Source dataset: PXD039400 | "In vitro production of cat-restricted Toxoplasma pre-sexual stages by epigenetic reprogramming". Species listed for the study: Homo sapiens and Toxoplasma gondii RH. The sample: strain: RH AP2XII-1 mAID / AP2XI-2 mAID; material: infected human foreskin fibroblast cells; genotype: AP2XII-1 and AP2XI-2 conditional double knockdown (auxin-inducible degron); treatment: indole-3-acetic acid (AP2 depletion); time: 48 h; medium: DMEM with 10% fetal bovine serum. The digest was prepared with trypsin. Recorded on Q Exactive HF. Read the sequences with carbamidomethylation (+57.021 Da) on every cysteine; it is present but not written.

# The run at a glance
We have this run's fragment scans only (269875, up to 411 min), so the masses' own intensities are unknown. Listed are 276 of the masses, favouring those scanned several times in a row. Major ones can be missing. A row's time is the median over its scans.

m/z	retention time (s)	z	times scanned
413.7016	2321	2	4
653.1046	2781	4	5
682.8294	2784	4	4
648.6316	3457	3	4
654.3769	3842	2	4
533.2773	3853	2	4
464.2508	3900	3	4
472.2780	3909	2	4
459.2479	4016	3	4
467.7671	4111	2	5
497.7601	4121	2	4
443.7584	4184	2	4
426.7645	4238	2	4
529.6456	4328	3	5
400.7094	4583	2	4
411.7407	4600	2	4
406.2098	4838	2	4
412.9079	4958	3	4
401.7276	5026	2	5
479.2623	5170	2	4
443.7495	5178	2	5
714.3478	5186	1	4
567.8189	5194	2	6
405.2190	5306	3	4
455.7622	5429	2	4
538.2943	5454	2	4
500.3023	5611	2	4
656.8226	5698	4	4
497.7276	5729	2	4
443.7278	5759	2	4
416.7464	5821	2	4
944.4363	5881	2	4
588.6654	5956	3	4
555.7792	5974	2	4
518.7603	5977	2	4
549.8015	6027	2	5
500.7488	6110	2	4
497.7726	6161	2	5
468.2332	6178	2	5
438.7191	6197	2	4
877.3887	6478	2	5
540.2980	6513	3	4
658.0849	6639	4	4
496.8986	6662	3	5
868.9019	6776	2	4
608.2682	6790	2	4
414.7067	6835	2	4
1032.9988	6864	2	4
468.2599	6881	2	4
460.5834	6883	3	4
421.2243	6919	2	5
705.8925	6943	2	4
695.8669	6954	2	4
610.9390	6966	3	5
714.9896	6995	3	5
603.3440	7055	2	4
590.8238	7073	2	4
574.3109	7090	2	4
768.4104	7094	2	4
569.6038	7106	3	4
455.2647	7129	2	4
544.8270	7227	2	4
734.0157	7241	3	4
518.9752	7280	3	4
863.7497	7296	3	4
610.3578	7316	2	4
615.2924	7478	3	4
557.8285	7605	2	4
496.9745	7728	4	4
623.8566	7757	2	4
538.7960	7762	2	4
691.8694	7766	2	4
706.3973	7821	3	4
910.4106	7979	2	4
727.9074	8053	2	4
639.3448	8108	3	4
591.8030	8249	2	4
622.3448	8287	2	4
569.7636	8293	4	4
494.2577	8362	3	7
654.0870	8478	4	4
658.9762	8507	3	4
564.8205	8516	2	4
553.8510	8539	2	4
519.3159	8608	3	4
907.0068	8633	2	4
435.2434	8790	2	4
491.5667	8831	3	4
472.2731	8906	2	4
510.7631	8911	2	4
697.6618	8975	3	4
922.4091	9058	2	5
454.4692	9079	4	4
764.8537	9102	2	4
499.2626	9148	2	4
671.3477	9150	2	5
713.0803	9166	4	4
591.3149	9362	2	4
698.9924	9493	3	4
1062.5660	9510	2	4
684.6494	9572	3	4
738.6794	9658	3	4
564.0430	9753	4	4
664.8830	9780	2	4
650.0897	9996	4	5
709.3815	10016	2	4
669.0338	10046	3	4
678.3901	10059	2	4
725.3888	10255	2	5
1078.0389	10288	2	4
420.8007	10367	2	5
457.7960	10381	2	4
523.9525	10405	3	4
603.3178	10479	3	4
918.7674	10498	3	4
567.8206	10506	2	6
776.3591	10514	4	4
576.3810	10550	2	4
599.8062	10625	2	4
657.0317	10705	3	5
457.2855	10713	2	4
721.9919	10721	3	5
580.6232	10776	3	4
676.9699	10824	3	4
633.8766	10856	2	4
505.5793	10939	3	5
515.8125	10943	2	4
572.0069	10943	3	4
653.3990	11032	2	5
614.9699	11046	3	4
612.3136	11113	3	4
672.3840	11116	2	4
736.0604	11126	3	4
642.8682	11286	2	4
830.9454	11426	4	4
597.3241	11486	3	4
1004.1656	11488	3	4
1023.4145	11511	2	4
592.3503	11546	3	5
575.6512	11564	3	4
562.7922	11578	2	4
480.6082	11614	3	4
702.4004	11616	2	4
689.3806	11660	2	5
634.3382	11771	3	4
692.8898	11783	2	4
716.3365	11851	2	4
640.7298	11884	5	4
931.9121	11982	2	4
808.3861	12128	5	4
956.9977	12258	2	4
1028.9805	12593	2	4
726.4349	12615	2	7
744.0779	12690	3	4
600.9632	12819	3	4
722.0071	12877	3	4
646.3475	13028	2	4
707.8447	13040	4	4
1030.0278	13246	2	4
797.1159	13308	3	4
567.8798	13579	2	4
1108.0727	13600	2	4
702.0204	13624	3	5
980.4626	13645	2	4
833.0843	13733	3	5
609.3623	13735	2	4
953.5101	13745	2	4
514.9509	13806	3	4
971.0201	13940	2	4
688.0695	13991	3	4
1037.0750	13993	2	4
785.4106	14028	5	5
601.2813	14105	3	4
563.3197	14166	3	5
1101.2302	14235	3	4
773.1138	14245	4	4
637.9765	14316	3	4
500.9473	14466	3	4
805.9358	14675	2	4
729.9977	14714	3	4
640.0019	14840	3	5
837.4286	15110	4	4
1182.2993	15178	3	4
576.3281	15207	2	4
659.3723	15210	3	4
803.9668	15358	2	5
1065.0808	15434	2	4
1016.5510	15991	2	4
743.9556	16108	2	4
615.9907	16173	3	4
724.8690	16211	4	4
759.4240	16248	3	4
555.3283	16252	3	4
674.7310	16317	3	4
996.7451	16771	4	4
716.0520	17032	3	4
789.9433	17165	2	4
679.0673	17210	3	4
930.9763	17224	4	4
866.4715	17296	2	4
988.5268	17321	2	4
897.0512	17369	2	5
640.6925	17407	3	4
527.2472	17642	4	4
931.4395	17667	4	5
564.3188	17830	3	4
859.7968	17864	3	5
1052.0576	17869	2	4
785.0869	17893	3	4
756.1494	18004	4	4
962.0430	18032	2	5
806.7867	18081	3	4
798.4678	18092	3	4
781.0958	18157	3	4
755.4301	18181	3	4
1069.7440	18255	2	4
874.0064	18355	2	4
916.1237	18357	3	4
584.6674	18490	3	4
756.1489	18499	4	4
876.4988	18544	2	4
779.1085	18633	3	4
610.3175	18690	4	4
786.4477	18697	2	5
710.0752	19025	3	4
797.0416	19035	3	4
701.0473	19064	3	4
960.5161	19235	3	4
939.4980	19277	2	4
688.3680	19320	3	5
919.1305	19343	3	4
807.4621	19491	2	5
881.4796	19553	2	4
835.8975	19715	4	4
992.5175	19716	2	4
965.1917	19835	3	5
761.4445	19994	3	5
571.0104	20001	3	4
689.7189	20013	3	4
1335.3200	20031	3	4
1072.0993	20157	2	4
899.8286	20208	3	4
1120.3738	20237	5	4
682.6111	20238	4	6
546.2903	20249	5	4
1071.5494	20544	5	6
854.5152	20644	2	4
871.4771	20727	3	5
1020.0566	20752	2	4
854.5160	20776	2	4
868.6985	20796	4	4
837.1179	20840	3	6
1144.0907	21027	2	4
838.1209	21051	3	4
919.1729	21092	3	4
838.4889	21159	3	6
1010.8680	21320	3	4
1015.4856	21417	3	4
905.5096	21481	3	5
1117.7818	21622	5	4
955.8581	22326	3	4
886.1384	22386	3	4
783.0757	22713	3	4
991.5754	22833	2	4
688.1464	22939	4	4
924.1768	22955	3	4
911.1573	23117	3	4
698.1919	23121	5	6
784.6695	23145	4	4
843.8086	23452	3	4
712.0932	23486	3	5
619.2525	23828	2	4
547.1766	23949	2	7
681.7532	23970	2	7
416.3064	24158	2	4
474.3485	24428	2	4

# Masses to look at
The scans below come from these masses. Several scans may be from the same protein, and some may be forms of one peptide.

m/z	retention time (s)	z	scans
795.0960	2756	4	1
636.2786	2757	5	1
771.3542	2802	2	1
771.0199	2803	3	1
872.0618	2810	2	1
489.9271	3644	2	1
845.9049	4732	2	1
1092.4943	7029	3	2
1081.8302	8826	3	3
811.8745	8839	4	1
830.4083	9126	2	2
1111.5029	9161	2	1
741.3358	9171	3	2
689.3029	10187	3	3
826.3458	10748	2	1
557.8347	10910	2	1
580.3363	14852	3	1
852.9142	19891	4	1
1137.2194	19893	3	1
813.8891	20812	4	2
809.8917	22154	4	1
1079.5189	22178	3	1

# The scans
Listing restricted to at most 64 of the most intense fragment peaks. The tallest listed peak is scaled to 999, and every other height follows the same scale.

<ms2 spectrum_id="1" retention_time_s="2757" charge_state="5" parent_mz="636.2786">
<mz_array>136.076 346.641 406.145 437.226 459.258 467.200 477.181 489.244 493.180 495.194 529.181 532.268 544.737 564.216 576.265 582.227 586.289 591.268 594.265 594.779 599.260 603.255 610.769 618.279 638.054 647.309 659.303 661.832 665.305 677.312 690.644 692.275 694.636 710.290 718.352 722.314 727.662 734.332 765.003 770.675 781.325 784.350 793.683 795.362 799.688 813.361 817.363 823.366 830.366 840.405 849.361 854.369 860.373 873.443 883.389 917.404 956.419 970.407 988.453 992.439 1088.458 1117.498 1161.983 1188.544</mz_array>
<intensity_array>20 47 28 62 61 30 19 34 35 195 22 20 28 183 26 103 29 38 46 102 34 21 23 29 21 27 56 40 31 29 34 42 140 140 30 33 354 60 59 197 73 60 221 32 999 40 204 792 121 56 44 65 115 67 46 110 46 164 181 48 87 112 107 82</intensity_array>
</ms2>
Fragment annotation: {"136.076": "Y immonium", "346.641": "b8-H2O++", "406.145": "b5-H2O", "437.226": "y7++", "459.258": "y4", "467.200": "a6", "477.181": "b6-H2O", "495.194": "b6", "564.216": "b7-H2O", "582.227": "b7", "594.779": "y10++", "659.303": "y11++", "692.275": "b8-H2O", "694.636": "y17+++", "710.290": "b8", "727.662": "y18+++", "770.675": "y19+++", "781.325": "b9", "784.350": "y13++", "799.688": "y20+++", "823.366": "y21+++", "849.361": "b17++", "873.443": "y7", "1188.544": "y10"}
First choice: GHGGDASQASEVNRDESYEAEDEREPSQK, very high, 99%
Protein: Transmembrane protein (BN1205_066400, B9Q7R9, Toxoplasma gondii)

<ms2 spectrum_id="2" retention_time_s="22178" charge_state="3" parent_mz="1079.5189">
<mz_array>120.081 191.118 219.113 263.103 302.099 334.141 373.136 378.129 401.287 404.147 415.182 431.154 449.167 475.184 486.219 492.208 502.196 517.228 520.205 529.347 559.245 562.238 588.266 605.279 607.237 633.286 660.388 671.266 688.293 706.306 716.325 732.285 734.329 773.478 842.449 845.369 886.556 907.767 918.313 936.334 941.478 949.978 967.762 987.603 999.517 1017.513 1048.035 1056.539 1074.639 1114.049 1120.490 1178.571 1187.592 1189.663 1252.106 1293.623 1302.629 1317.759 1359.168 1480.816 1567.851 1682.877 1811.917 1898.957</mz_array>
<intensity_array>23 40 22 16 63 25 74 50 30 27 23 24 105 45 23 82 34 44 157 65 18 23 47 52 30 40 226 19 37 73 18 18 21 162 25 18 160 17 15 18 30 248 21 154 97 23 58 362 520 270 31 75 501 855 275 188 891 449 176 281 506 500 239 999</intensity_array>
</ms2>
Fragment annotation: {"120.081": "F immonium", "191.118": "a2", "219.113": "b2", "263.103": "int. FD", "302.099": "int. DDA", "334.141": "b3", "378.129": "int. FDD", "401.287": "y3", "415.182": "int. DDAI", "431.154": "b4-H2O", "449.167": "b4", "492.208": "a5", "502.196": "b5-H2O", "520.205": "b5", "529.347": "y4", "633.286": "b6", "660.388": "y5", "716.325": "b7-H2O", "734.329": "b7", "773.478": "y6", "845.369": "b8-H2O", "886.556": "y7", "941.478": "y16-NH3++", "949.978": "y16++", "987.603": "y8", "999.517": "y17++", "1048.035": "y18-NH3++", "1056.539": "y18++", "1074.639": "y9", "1114.049": "y19++", "1178.571": "y20-H2O++", "1187.592": "y20++", "1189.663": "y10", "1252.106": "y21++", "1293.623": "y22-H2O++", "1302.629": "y22++", "1317.759": "y11", "1359.168": "y23++", "1480.816": "y12", "1567.851": "y13", "1682.877": "y14", "1811.917": "y15", "1898.957": "y16"}
First choice: AFDDAITEFDNVSEDSYKDSTLIMQLLR, very high, 99%
Protein: 14-3-3 protein (BN1205_049880, B9Q0N7, Toxoplasma gondii)

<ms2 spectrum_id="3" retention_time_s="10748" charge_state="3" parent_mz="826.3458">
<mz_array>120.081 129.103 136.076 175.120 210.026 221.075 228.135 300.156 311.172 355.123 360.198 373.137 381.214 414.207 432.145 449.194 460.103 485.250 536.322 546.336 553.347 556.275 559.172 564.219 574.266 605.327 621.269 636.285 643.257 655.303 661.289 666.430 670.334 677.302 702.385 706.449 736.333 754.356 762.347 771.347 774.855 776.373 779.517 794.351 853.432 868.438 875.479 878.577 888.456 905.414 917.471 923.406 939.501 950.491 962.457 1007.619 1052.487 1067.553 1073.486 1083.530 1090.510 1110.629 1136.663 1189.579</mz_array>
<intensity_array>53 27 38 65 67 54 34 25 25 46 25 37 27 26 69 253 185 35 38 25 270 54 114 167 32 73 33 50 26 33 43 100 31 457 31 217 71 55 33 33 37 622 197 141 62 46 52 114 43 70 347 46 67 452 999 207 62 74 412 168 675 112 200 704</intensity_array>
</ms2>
Fragment annotation: nothing assigned
First choice: unassigned
A peptide near this m/z would explain some peaks: VLDGQEEVILPPALR/2 at m/z 824.97, with y1 175.120, y5 553.347, y6 666.430, b7 771.347, y7 779.517, y8 878.577, y9 1007.619, y10 1136.663

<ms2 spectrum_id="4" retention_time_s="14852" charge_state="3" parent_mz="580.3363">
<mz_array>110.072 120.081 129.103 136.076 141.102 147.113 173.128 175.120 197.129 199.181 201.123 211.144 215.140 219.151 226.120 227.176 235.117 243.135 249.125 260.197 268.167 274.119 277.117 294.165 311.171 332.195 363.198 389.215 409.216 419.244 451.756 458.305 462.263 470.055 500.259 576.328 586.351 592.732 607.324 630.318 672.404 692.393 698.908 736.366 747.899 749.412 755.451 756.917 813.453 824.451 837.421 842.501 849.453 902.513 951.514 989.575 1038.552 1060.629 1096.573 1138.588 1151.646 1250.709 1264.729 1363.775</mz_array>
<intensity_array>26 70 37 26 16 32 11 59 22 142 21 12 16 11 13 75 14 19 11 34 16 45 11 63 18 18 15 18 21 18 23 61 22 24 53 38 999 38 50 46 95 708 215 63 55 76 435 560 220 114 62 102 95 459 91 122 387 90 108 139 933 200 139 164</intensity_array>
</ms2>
Fragment annotation: {"120.081": "F immonium", "175.120": "y1", "199.181": "a2", "215.140": "int. LE-CO", "227.176": "b2", "243.135": "int. LE", "419.244": "b7++", "451.756": "y8++", "458.305": "y4", "586.351": "y10++", "692.393": "y12++", "747.899": "y13-H2O++", "756.917": "y13++", "813.453": "y14++", "902.513": "y8"}
First choice: LLEPDLRPFAEAVLR, very high, 99%
Protein: Poly(A) RNA polymerase mitochondrial-like central palm domain-containing protein (TGRH88_010230, A0A7J6K986, Toxoplasma gondii)

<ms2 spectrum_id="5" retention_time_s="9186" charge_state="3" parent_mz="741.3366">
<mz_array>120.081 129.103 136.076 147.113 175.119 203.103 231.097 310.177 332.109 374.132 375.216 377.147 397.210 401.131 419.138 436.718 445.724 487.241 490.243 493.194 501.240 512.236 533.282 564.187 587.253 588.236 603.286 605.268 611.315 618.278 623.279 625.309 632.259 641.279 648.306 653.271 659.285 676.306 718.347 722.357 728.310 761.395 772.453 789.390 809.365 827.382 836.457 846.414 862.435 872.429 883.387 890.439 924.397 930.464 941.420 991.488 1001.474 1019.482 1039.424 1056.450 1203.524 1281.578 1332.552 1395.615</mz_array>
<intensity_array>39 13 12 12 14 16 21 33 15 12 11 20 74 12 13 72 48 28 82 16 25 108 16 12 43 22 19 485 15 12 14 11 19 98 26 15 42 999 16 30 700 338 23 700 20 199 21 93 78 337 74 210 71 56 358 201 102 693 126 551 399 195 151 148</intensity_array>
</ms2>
Fragment annotation: {"120.081": "F immonium", "129.103": "y1-H2O", "136.076": "Y immonium", "147.113": "y1", "203.103": "int. TE-CO", "231.097": "int. TE", "310.177": "y2", "332.109": "int. SED", "375.216": "b3", "377.147": "int. FDN", "397.210": "y3", "436.718": "b8-H2O++", "445.724": "b8++", "490.243": "b4", "493.194": "int. TEFD", "501.240": "b9-H2O++", "512.236": "y4", "587.253": "b5-H2O", "605.268": "b5", "641.279": "y5", "659.285": "b6-NH3", "676.306": "b6", "728.310": "y6", "761.395": "a7", "789.390": "b7", "809.365": "y14++", "827.382": "y7", "872.429": "b8-H2O", "890.439": "b8", "924.397": "y16++", "941.420": "y8", "991.488": "a9", "1001.474": "b9-H2O", "1019.482": "b9", "1039.424": "y9-NH3", "1056.450": "y9", "1203.524": "y10", "1281.578": "b11", "1332.552": "y11", "1395.615": "b12"}
First choice: RAFDDAITEFDNVSEDSYK, very high, 99%
Protein: 14-3-3 protein (BN1205_049880, B9Q0N7, Toxoplasma gondii)

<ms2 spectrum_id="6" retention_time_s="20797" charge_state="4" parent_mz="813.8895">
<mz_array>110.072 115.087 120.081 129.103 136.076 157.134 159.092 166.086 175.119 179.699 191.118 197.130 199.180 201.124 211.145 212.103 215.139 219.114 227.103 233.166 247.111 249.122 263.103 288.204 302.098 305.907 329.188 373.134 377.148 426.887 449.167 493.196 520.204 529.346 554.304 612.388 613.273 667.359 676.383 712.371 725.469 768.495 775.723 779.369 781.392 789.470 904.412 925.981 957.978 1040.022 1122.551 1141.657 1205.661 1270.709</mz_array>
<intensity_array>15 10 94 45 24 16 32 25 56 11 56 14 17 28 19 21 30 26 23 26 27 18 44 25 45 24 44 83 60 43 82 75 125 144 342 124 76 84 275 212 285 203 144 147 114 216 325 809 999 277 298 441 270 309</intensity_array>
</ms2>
Against scan 2, this peptide measures about 15.99 Da heavier. Recurring here: scan 2's b2, b4, b5 and y4. Moved by the same mass, divided by the ion's charge: that scan's y5 to 676.383, y6 to 789.470, y10 to 1205.661, y16++ to 957.978.
Fragment annotation: {"120.081": "F immonium", "136.076": "Y immonium", "175.119": "y1", "191.118": "a2", "219.114": "b2", "288.204": "y2", "302.098": "int. DDA", "377.148": "int. FDN", "449.167": "b4", "493.196": "int. TEFD", "520.204": "b5", "529.346": "y4", "612.388": "y5-CH4SO", "676.383": "y5", "725.469": "y6-CH4SO", "789.470": "y6", "925.981": "y16-CH4SO++", "957.978": "y16++", "1141.657": "y10-CH4SO", "1205.661": "y10"}
First choice: AFDDAITEFDNVSEDSYKDSTLIM[Oxidation]QLLR, high, 90%
Protein: 14-3-3 protein (BN1205_049880, B9Q0N7, Toxoplasma gondii)

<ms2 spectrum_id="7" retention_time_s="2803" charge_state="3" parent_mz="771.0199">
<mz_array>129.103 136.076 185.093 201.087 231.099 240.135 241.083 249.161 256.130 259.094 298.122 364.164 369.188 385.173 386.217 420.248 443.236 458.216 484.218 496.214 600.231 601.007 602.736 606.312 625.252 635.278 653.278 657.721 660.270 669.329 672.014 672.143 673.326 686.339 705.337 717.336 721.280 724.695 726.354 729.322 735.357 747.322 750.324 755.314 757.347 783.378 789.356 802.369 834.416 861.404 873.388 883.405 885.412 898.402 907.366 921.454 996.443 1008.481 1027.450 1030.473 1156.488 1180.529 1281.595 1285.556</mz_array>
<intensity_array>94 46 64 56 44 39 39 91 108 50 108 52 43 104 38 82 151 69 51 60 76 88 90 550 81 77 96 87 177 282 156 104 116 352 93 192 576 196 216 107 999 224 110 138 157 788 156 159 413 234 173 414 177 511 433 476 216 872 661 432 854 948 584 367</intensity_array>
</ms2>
Fragment annotation: {"129.103": "y1-H2O", "201.087": "b2", "231.099": "int. TE", "241.083": "int. EE-H2O", "259.094": "int. EE", "420.248": "y4", "458.216": "b4", "606.312": "y6", "686.339": "b6", "717.336": "y7-H2O", "735.357": "y7", "747.322": "y15-H2O++", "834.416": "y8", "873.388": "b17-NH3++", "883.405": "b8-H2O", "921.454": "y9", "1008.481": "y10", "1030.473": "b9", "1180.529": "y12", "1281.595": "y13", "1285.556": "b12-H2O"}
First choice: AEKEEVNTETGDSSVEGESSVK, very high, 99%
Protein: Poly(A) RNA polymerase mitochondrial-like central palm domain-containing protein (TGRH88_010230, A0A7J6K986, Toxoplasma gondii)

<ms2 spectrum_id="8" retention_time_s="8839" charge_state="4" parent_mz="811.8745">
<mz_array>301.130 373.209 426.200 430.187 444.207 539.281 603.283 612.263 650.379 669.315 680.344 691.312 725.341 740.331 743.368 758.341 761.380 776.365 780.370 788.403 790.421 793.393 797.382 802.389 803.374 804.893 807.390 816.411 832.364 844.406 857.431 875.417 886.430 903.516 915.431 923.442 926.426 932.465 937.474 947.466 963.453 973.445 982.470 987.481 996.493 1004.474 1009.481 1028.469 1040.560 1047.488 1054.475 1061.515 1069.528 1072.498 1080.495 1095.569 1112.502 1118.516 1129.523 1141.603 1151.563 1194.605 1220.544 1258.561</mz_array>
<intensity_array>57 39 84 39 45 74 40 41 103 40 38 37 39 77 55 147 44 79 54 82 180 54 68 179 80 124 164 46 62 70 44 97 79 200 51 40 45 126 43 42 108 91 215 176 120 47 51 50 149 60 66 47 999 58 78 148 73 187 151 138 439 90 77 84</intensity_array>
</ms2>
Fragment annotation: {"426.200": "b4-H2O", "444.207": "b4", "539.281": "b5-H2O", "740.331": "y7-H2O", "743.368": "b6", "758.341": "y7", "844.406": "b7", "886.430": "y8", "1028.469": "b9-H2O", "1054.475": "y10-H2O", "1072.498": "y10", "1112.502": "y11-NH3", "1129.523": "y11", "1258.561": "y12"}
First choice: DNLTLWTSDLQADQQQQEGGEKPAEQADQ isolated at M+1, moderate, 80%
Protein: 14-3-3 protein (BN1205_049880, B9Q0N7, Toxoplasma gondii), if the peptide is right

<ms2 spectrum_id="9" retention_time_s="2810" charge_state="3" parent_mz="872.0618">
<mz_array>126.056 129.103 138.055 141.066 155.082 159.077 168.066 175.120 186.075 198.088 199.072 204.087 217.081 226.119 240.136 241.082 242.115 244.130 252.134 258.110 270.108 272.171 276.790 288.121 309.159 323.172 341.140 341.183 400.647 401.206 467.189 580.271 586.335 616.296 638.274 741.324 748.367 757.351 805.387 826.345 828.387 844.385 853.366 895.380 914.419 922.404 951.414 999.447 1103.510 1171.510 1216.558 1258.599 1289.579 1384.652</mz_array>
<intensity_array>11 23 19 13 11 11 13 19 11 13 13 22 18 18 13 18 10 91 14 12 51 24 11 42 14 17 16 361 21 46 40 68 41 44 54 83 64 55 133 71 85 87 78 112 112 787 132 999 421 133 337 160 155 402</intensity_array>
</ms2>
Fragment annotation: {"129.103": "y1-H2O", "141.066": "b2-H2O", "155.082": "int. PG", "159.077": "b2", "199.072": "int. SE-H2O", "217.081": "int. SE", "226.119": "int. QP", "242.115": "int. PGS", "252.134": "int. PGP", "270.108": "b3-H2O", "288.121": "b3", "309.159": "int. GPPG", "401.206": "b4", "616.296": "b6", "922.404": "y17++", "999.447": "y19++", "1103.510": "y9", "1289.579": "y11"}
First choice: ASEISQPGPPGSTDADQGNENEREK isolated at M+1, high, 90%
Protein: Poly(A) RNA polymerase mitochondrial-like central palm domain-containing protein (TGRH88_010230, A0A7J6K986, Toxoplasma gondii)

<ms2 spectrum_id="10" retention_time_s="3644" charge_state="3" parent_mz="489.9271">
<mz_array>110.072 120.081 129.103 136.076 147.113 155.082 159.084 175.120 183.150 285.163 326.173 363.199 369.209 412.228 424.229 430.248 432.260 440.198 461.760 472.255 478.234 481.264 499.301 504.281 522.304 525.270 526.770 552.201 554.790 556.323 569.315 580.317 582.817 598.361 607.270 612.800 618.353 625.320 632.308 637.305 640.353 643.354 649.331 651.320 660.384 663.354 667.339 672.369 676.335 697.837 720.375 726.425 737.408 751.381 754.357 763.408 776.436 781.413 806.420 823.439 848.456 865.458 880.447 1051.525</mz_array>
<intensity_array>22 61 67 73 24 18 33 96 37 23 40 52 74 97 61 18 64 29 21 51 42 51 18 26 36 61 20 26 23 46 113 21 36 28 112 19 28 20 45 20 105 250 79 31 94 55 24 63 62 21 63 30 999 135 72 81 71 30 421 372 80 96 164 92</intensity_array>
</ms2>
Fragment annotation: nothing assigned
First choice: no reliable match

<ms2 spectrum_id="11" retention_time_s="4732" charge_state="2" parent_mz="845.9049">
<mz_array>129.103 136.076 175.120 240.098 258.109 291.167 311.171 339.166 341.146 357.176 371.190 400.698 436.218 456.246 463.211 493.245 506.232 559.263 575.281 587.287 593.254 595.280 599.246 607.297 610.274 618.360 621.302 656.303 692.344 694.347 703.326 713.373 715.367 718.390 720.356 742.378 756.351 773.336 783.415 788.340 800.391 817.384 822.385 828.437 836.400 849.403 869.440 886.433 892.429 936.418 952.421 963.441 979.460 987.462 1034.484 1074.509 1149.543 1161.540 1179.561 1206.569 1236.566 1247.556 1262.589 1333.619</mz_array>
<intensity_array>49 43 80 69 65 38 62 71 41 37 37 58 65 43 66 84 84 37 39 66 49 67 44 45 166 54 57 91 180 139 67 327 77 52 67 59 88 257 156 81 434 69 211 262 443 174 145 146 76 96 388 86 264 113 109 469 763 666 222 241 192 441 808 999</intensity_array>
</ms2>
Fragment annotation: nothing assigned
First choice: unknown
A peptide near this m/z would explain some peaks: EQVATSSTLYFQCR/2 at m/z 845.40, with y1 175.120, b2 258.109, b3 357.176, y3 463.211, y4 610.274, b7 703.326, y5 773.336, y8 1074.509, y9 1161.540, y10 1262.589, y11 1333.619

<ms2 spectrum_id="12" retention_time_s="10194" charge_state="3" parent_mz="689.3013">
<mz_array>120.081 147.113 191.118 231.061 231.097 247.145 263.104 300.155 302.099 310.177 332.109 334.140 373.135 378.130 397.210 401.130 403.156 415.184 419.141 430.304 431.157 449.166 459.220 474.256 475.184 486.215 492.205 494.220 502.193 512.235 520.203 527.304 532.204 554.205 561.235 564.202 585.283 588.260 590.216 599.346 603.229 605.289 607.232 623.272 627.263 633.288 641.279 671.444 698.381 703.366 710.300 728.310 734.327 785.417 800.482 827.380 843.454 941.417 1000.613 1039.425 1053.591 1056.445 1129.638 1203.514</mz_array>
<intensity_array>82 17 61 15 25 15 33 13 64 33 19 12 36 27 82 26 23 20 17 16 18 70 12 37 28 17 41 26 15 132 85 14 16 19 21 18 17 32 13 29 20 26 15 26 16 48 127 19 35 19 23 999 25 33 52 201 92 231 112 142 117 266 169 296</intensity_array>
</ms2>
Compared with scan 5, this peptide measures about 156.11 Da lighter. Recurring here: that scan's y3, y4, y5, y6, y7, y8, y9 and y10. Shifted by that mass: that scan's b4 to 334.140 (b3 here), b5 to 449.166 (b4 here), b6 to 520.203 (b5 here), b7 to 633.288 (b6 here), b8 to 734.327 (b7 here).
Fragment annotation: {"120.081": "F immonium", "147.113": "y1", "191.118": "a2", "231.061": "int. DD", "231.097": "int. TE", "263.104": "int. FD", "300.155": "int. DAI", "302.099": "int. DDA", "310.177": "y2", "332.109": "int. SED", "334.140": "b3", "378.130": "int. FDD", "397.210": "y3", "415.184": "int. DDAI", "419.141": "int. SEDS", "431.157": "b4-H2O", "449.166": "b4", "492.205": "a5", "494.220": "y4-H2O", "502.193": "b5-H2O", "512.235": "y4", "520.203": "b5", "605.289": "a6", "623.272": "y5-H2O", "633.288": "b6", "641.279": "y5", "710.300": "y6-H2O", "728.310": "y6", "734.327": "b7", "827.380": "y7", "941.417": "y8", "1039.425": "y9-NH3", "1056.445": "y9", "1203.514": "y10"}
First choice: AFDDAITEFDNVSEDSYK, very high, 99%
Protein: 14-3-3 protein (BN1205_049880, B9Q0N7, Toxoplasma gondii)

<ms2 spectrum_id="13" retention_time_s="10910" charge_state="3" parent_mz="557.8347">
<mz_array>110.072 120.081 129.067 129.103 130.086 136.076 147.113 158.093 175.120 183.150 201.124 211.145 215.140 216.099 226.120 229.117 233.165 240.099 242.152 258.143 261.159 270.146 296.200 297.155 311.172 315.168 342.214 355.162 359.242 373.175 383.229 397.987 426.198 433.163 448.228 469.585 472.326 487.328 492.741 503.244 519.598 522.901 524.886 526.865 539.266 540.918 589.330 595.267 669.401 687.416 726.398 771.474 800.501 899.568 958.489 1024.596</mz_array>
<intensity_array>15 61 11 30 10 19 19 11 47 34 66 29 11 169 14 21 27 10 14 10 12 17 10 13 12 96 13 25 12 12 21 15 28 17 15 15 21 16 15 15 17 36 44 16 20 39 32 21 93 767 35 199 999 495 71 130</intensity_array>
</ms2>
Fragment annotation: nothing assigned
First choice: not identified
A peptide near this m/z would explain some peaks: TNVIQSLLAR/2 at m/z 557.83, with y1 175.120, b2 216.099, b3 315.168, y3 359.242, y4 472.326, y6 687.416, y7 800.501, y8 899.568

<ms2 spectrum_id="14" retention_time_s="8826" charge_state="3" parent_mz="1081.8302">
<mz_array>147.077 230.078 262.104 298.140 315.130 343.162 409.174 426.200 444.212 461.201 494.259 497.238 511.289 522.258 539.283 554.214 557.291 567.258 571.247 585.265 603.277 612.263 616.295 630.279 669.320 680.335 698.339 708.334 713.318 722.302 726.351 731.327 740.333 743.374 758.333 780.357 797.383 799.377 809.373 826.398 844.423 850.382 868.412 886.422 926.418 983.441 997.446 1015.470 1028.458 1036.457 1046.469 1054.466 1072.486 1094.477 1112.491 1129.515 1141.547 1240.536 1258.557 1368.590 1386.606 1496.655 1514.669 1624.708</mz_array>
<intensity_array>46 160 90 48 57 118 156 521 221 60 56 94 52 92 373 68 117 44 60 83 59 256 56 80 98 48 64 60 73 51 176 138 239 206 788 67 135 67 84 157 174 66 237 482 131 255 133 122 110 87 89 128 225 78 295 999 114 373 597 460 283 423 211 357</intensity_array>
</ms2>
Fragment annotation: {"147.077": "y1", "230.078": "b2", "262.104": "y2", "298.140": "int. PAE", "315.130": "y3-H2O", "343.162": "b3", "426.200": "b4-H2O", "444.212": "b4", "461.201": "y4", "497.238": "int. PAEQA", "539.283": "b5-H2O", "557.291": "b5", "612.263": "int. PAEQAD", "726.351": "b6-NH3", "743.374": "b6", "758.333": "y7", "844.423": "b7", "868.412": "y8-H2O", "886.422": "y8", "1015.470": "y9", "1072.486": "y10", "1112.491": "y11-NH3", "1129.515": "y11", "1141.547": "b10-H2O", "1240.536": "y12-H2O", "1258.557": "y12", "1386.606": "y13", "1496.655": "y14-H2O", "1514.669": "y14", "1624.708": "y15-H2O"}
First choice: DNLTLWTSDLQADQQQQEGGEKPAEQADQ, very high, 99%
Protein: 14-3-3 protein (BN1205_049880, B9Q0N7, Toxoplasma gondii)

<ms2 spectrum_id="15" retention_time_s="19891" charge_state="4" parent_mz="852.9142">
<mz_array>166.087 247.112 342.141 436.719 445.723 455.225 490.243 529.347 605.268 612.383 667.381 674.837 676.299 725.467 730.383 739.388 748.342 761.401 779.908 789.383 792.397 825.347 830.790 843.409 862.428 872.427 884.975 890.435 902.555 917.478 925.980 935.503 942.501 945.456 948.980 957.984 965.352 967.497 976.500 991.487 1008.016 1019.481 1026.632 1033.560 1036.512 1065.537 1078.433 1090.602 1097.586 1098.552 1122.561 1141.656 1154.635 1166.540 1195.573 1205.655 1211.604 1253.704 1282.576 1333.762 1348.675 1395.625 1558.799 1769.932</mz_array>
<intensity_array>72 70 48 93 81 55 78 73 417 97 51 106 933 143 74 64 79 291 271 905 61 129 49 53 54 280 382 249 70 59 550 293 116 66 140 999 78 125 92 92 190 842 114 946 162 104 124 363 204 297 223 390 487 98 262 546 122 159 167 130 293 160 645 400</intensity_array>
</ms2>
Relative to scan 6, the neutral mass is about 156.10 Da heavier. Shared peaks include that scan's y4, y10 and y16++. Shifted by that mass: that scan's b4 to 605.268 (b5 here), b5 to 676.299 (b6 here).
Fragment annotation: {"436.719": "b8-H2O++", "445.723": "b8++", "490.243": "b4", "529.347": "y4", "605.268": "b5", "612.383": "y5-CH4SO", "667.381": "y11++", "676.299": "b6", "725.467": "y6-CH4SO", "789.383": "b7", "872.427": "b8-H2O", "890.435": "b8", "902.555": "y7", "925.980": "y16-CH4SO++", "948.980": "y16-H2O++", "957.984": "y16++", "991.487": "a9", "1019.481": "b9", "1026.632": "y9-CH4SO", "1141.656": "y10-CH4SO", "1166.540": "b10", "1195.573": "y20++", "1205.655": "y10", "1333.762": "y11", "1395.625": "b12"}
First choice: RAFDDAITEFDNVSEDSYKDSTLIM[Oxidation]QLLR, high, 90%
Protein: 14-3-3 protein (BN1205_049880, B9Q0N7, Toxoplasma gondii)

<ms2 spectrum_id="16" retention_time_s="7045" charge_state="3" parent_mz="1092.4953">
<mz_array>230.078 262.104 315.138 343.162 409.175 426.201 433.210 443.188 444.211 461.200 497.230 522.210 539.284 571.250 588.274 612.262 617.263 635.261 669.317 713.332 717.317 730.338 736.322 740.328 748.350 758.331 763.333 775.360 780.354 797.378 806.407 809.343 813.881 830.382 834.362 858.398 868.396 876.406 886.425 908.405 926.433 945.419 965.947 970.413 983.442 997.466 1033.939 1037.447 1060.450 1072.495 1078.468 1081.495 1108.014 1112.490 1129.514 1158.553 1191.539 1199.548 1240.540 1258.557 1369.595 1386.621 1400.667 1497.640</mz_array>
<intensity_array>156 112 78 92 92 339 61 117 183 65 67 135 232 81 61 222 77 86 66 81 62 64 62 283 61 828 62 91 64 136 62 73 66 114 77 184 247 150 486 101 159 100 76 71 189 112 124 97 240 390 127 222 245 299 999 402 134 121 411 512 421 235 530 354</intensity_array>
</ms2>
Against scan 14, the neutral mass is about 32.00 Da heavier. The peaks in common include that scan's y2, y4, y7, y8, y10, y11, y12 and y13. Moved by the same mass: that scan's b6 to 775.360, b7 to 876.406.
Fragment annotation: {"230.078": "b2", "262.104": "y2", "343.162": "b3", "426.201": "b4-H2O", "433.210": "int. TLW[Dioxidation]", "443.188": "y4-H2O", "444.211": "b4", "461.200": "y4", "539.284": "b5-H2O", "612.262": "int. PAEQAD", "740.328": "y7-H2O", "758.331": "y7", "775.360": "b6", "858.398": "b7-H2O", "876.406": "b7", "886.425": "y8", "970.413": "y18-NH3++", "997.466": "y9-H2O", "1060.450": "b9-H2O", "1072.495": "y10", "1078.468": "b9", "1112.490": "y11-NH3", "1129.514": "y11", "1191.539": "b10", "1240.540": "y12-H2O", "1258.557": "y12", "1369.595": "y13-NH3", "1386.621": "y13", "1497.640": "y14-NH3"}
First choice: DNLTLW[Dioxidation]TSDLQADQQQQEGGEKPAEQADQ, high, 90%
Protein: 14-3-3 protein (BN1205_049880, B9Q0N7, Toxoplasma gondii)

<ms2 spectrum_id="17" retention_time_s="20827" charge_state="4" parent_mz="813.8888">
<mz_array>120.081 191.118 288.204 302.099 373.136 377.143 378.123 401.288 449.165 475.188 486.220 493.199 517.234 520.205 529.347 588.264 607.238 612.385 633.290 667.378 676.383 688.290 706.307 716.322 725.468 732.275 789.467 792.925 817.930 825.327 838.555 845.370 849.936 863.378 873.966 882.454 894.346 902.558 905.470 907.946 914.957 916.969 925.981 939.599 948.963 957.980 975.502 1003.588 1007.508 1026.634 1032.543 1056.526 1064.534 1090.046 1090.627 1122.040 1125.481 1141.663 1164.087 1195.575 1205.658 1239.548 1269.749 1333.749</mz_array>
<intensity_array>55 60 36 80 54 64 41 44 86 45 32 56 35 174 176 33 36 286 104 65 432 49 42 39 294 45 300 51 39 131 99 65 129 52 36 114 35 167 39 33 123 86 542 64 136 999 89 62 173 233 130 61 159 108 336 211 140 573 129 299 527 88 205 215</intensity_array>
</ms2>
The same precursor as scan 6. The peaks in common include that scan's b4, b5, y2, y4, y5, y6, y10 and y16++.
Fragment annotation: {"120.081": "F immonium", "191.118": "a2", "288.204": "y2", "302.099": "int. DDA", "377.143": "int. FDN", "401.288": "y3", "449.165": "b4", "520.205": "b5", "529.347": "y4", "612.385": "y5-CH4SO", "633.290": "b6", "667.378": "y11++", "676.383": "y5", "716.322": "b7-H2O", "725.468": "y6-CH4SO", "789.467": "y6", "838.555": "y7-CH4SO", "845.370": "b8-H2O", "849.936": "y14++", "863.378": "b8", "902.558": "y7", "905.470": "y15-H2O++", "925.981": "y16-CH4SO++", "939.599": "y8-CH4SO", "948.963": "y16-H2O++", "957.980": "y16++", "1003.588": "y8", "1007.508": "y17++", "1026.634": "y9-CH4SO", "1064.534": "y18++", "1090.046": "y19-CH4SO++", "1090.627": "y9", "1122.040": "y19++", "1125.481": "b10", "1141.663": "y10-CH4SO", "1195.575": "y20++", "1205.658": "y10", "1269.749": "y11-CH4SO", "1333.749": "y11"}
First choice: AFDDAITEFDNVSEDSYKDSTLIM[Oxidation]QLLR, very high, 99%
Protein: 14-3-3 protein (BN1205_049880, B9Q0N7, Toxoplasma gondii)

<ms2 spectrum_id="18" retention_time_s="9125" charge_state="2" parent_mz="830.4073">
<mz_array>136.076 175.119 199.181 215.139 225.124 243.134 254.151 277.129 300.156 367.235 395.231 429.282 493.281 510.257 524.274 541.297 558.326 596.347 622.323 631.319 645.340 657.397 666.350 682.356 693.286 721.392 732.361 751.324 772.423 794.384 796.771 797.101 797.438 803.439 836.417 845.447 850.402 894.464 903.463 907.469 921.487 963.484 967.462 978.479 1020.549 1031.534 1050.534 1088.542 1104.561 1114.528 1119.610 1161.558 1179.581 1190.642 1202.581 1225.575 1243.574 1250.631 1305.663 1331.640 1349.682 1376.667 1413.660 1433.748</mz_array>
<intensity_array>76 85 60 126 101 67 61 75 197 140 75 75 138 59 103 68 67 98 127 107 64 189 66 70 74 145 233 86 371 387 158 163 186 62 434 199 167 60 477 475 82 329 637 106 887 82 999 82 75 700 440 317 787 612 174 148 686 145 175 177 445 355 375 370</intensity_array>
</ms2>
Fragment annotation: nothing assigned
First choice: unassigned
A peptide near this m/z would explain some peaks: LLENAVLLYQGAEAR/2 at m/z 830.46, with y1 175.119, b5 541.297, y6 631.319, y7 794.384, y8 907.469, y9 1020.549, y10 1119.610, y13 1433.748

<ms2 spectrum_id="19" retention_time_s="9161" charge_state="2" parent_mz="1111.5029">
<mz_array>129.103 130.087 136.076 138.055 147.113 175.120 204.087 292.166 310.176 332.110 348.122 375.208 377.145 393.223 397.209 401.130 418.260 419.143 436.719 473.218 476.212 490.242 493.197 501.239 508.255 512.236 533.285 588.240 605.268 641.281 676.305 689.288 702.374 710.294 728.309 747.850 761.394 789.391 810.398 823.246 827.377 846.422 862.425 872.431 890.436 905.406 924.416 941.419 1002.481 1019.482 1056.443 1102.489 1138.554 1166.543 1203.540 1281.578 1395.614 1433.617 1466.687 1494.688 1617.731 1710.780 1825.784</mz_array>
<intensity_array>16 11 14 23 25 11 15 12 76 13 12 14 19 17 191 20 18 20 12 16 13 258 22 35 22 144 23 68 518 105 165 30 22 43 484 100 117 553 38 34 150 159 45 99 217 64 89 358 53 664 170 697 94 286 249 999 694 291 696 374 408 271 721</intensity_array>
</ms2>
Same neutral mass as scan 5, at another charge and at about the same time. Recurring here: scan 5's y2, y3, y4, y5, y6, y7, y8 and y9.
Fragment annotation: {"129.103": "y1-H2O", "130.087": "y1-NH3", "136.076": "Y immonium", "147.113": "y1", "292.166": "y2-H2O", "310.176": "y2", "332.110": "int. SED", "375.208": "b3", "377.145": "int. FDN", "397.209": "y3", "419.143": "int. SEDS", "473.218": "b4-NH3", "476.212": "int. FDNV", "490.242": "b4", "493.197": "int. TEFD", "501.239": "b9-H2O++", "512.236": "y4", "588.240": "b5-NH3", "605.268": "b5", "641.281": "y5", "676.305": "b6", "710.294": "y6-H2O", "728.309": "y6", "747.850": "b13++", "761.394": "a7", "789.391": "b7", "827.377": "y7", "872.431": "b8-H2O", "890.436": "b8", "941.419": "y8", "1019.482": "b9", "1056.443": "y9", "1102.489": "parent-H2O++", "1138.554": "a10", "1166.543": "b10", "1281.578": "b11", "1395.614": "b12", "1433.617": "y12", "1466.687": "a13", "1494.688": "b13", "1617.731": "y14", "1710.780": "b15", "1825.784": "b16"}
First choice: RAFDDAITEFDNVSEDSYK, very high, 99%
Protein: 14-3-3 protein (BN1205_049880, B9Q0N7, Toxoplasma gondii)

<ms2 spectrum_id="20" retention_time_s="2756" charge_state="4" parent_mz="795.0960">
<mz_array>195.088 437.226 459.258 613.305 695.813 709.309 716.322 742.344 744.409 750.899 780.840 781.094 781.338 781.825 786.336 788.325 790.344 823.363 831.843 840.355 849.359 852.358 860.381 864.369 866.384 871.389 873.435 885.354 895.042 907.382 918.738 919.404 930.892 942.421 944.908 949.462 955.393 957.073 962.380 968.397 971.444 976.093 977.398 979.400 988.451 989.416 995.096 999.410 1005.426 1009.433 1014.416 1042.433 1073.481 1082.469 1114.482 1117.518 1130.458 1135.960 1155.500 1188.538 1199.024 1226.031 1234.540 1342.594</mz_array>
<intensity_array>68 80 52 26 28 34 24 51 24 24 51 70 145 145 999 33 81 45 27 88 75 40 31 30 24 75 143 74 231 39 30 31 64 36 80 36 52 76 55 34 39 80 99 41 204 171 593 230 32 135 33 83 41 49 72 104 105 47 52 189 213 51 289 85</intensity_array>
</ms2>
Same neutral mass as scan 1, at another charge and at about the same time. The peaks in common include scan 1's b9, b17++, y4, y7, y7++, y10 and y21+++.
Fragment annotation: {"195.088": "b2", "437.226": "y7++", "459.258": "y4", "744.409": "y6", "780.840": "y28++++", "781.094": "y28++++ isotope", "781.338": "b9", "823.363": "y21+++", "840.355": "b17-H2O++", "849.359": "b17++", "873.435": "y7", "918.738": "y24+++", "930.892": "b18++", "957.073": "y25+++", "968.397": "b27+++", "971.444": "y8-NH3", "976.093": "y26+++", "979.400": "b11-H2O", "988.451": "y8", "995.096": "y27+++", "1082.469": "y18-NH3++", "1117.518": "y9", "1155.500": "y19++", "1188.538": "y10", "1199.024": "y20++", "1226.031": "y21-NH3++", "1234.540": "y21++"}
First choice: GHGGDASQASEVNRDESYEAEDEREPSQK, very high, 99%
Protein: Transmembrane protein (BN1205_066400, B9Q7R9, Toxoplasma gondii)

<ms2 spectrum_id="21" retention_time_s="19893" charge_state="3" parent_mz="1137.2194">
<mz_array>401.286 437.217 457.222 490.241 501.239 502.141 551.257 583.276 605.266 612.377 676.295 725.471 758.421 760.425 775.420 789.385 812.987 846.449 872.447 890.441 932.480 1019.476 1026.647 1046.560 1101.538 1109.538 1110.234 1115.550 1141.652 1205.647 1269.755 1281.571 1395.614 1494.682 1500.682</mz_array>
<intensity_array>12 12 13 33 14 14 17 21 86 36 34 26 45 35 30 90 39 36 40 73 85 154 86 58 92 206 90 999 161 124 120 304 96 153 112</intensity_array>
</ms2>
Fragment annotation: {"401.286": "y3", "490.241": "b4", "501.239": "b9-H2O++", "605.266": "b5", "612.377": "y5-CH4SO", "789.385": "b7", "890.441": "b8", "1019.476": "b9", "1115.550": "parent-CH4SO+++", "1141.652": "y10-CH4SO", "1205.647": "y10", "1269.755": "y11-CH4SO", "1281.571": "b11", "1395.614": "b12", "1494.682": "b13"}
First choice: RAFDDAITEFDNVSEDSYKDSTLIM[Oxidation]QLLR isolated at M+1, high, 90%
Protein: 14-3-3 protein (BN1205_049880, B9Q0N7, Toxoplasma gondii)

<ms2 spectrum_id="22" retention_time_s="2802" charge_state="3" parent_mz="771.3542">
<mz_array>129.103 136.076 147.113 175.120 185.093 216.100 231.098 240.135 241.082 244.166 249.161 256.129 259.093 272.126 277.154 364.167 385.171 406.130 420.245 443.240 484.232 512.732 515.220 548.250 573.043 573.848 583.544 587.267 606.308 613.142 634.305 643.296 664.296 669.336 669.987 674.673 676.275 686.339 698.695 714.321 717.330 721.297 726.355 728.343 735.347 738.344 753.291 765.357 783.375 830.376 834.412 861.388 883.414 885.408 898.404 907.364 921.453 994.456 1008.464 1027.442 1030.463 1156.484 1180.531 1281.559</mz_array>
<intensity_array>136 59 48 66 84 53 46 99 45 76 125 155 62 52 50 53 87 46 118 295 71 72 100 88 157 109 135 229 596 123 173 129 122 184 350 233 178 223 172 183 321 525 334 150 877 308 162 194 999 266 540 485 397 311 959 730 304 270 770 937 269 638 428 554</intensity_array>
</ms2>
Fragment annotation: {"129.103": "y1-H2O", "147.113": "y1", "420.245": "y4", "587.267": "b5", "606.308": "y6", "686.339": "b6", "717.330": "y7-H2O", "735.347": "y7", "765.357": "parent-NH3+++", "834.412": "y8", "883.414": "b8-H2O", "921.453": "y9", "1030.463": "b9", "1180.531": "y12", "1281.559": "y13"}
First choice: AEKEEVNTETGDSSVEGESSVK isolated at M+1, high, 90%
Protein: Poly(A) RNA polymerase mitochondrial-like central palm domain-containing protein (TGRH88_010230, A0A7J6K986, Toxoplasma gondii)

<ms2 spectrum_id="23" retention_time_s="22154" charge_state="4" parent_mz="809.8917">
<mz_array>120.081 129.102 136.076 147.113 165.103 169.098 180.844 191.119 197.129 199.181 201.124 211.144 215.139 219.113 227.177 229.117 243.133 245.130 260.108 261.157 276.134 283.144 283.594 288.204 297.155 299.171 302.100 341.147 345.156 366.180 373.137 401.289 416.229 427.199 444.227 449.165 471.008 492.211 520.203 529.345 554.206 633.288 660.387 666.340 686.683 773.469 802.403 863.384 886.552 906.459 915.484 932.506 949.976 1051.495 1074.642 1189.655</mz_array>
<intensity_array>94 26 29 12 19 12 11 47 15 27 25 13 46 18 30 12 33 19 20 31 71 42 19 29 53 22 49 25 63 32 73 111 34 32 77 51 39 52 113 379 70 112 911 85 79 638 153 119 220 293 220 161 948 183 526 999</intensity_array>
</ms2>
Same neutral mass as scan 2, at another charge and at about the same time. The peaks in common include scan 2's y3, y4, y5, y6, y7, y9, y10 and y16++.
Fragment annotation: {"120.081": "F immonium", "136.076": "Y immonium", "191.119": "a2", "197.129": "int. IT-H2O", "199.181": "int. LI-CO", "215.139": "int. IT", "219.113": "b2", "227.177": "int. LI", "245.130": "int. IM", "260.108": "int. MQ", "288.204": "y2", "302.100": "int. DDA", "401.289": "y3", "449.165": "b4", "492.211": "a5", "520.203": "b5", "529.345": "y4", "633.288": "b6", "660.387": "y5", "773.469": "y6", "863.384": "b8", "886.552": "y7", "906.459": "y15++", "949.976": "y16++", "1074.642": "y9", "1189.655": "y10"}
First choice: AFDDAITEFDNVSEDSYKDSTLIMQLLR, very high, 99%
Protein: 14-3-3 protein (BN1205_049880, B9Q0N7, Toxoplasma gondii)

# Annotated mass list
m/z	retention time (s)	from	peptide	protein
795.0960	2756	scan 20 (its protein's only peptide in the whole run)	GHGGDASQASEVNRDESYEAEDEREPSQK	Transmembrane protein (B9Q7R9) (rests on one peptide)
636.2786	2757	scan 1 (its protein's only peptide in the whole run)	GHGGDASQASEVNRDESYEAEDEREPSQK	Transmembrane protein (B9Q7R9) (rests on one peptide)
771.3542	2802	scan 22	AEKEEVNTETGDSSVEGESSVK isolated at M+1	Poly(A) RNA polymerase mitochondrial-like central palm domain-containing protein (A0A7J6K986)
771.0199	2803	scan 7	AEKEEVNTETGDSSVEGESSVK	Poly(A) RNA polymerase mitochondrial-like central palm domain-containing protein (A0A7J6K986)
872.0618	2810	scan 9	ASEISQPGPPGSTDADQGNENEREK isolated at M+1	Poly(A) RNA polymerase mitochondrial-like central palm domain-containing protein (A0A7J6K986)
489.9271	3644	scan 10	no label	-
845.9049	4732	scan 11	no label	-
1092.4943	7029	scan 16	DNLTLW[Dioxidation]TSDLQADQQQQEGGEKPAEQADQ	14-3-3 protein (B9Q0N7)
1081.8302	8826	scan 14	DNLTLWTSDLQADQQQQEGGEKPAEQADQ	14-3-3 protein (B9Q0N7)
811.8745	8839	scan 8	DNLTLWTSDLQADQQQQEGGEKPAEQADQ isolated at M+1 (uncertain)	14-3-3 protein (B9Q0N7), if the peptide is right
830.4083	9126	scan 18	no label	-
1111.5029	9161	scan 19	RAFDDAITEFDNVSEDSYK	14-3-3 protein (B9Q0N7)
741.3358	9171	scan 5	RAFDDAITEFDNVSEDSYK	14-3-3 protein (B9Q0N7)
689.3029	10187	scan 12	AFDDAITEFDNVSEDSYK	14-3-3 protein (B9Q0N7)
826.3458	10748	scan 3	no label	-
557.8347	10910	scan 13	no label	-
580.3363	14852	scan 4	LLEPDLRPFAEAVLR	Poly(A) RNA polymerase mitochondrial-like central palm domain-containing protein (A0A7J6K986)
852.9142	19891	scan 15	RAFDDAITEFDNVSEDSYKDSTLIM[Oxidation]QLLR	14-3-3 protein (B9Q0N7)
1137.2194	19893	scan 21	RAFDDAITEFDNVSEDSYKDSTLIM[Oxidation]QLLR isolated at M+1	14-3-3 protein (B9Q0N7)
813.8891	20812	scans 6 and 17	AFDDAITEFDNVSEDSYKDSTLIM[Oxidation]QLLR	14-3-3 protein (B9Q0N7)
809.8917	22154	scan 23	AFDDAITEFDNVSEDSYKDSTLIMQLLR	14-3-3 protein (B9Q0N7)
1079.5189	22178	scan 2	AFDDAITEFDNVSEDSYKDSTLIMQLLR	14-3-3 protein (B9Q0N7)

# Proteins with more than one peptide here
- Scans 2, 5, 6, 12, 14, 15, 16, 17, 19, 21 and 23: 5 peptides of 14-3-3 protein (BN1205_049880, B9Q0N7, Toxoplasma gondii). These scans cover residues 266-323 of its 323 residues. Scan 8 may belong here too.
- Scans 4, 7, 9 and 22: 3 peptides of Poly(A) RNA polymerase mitochondrial-like central palm domain-containing protein (TGRH88_010230, A0A7J6K986, Toxoplasma gondii). These scans cover residues 920-934, 2759-2780 and 3031-3055 of its 4972 residues.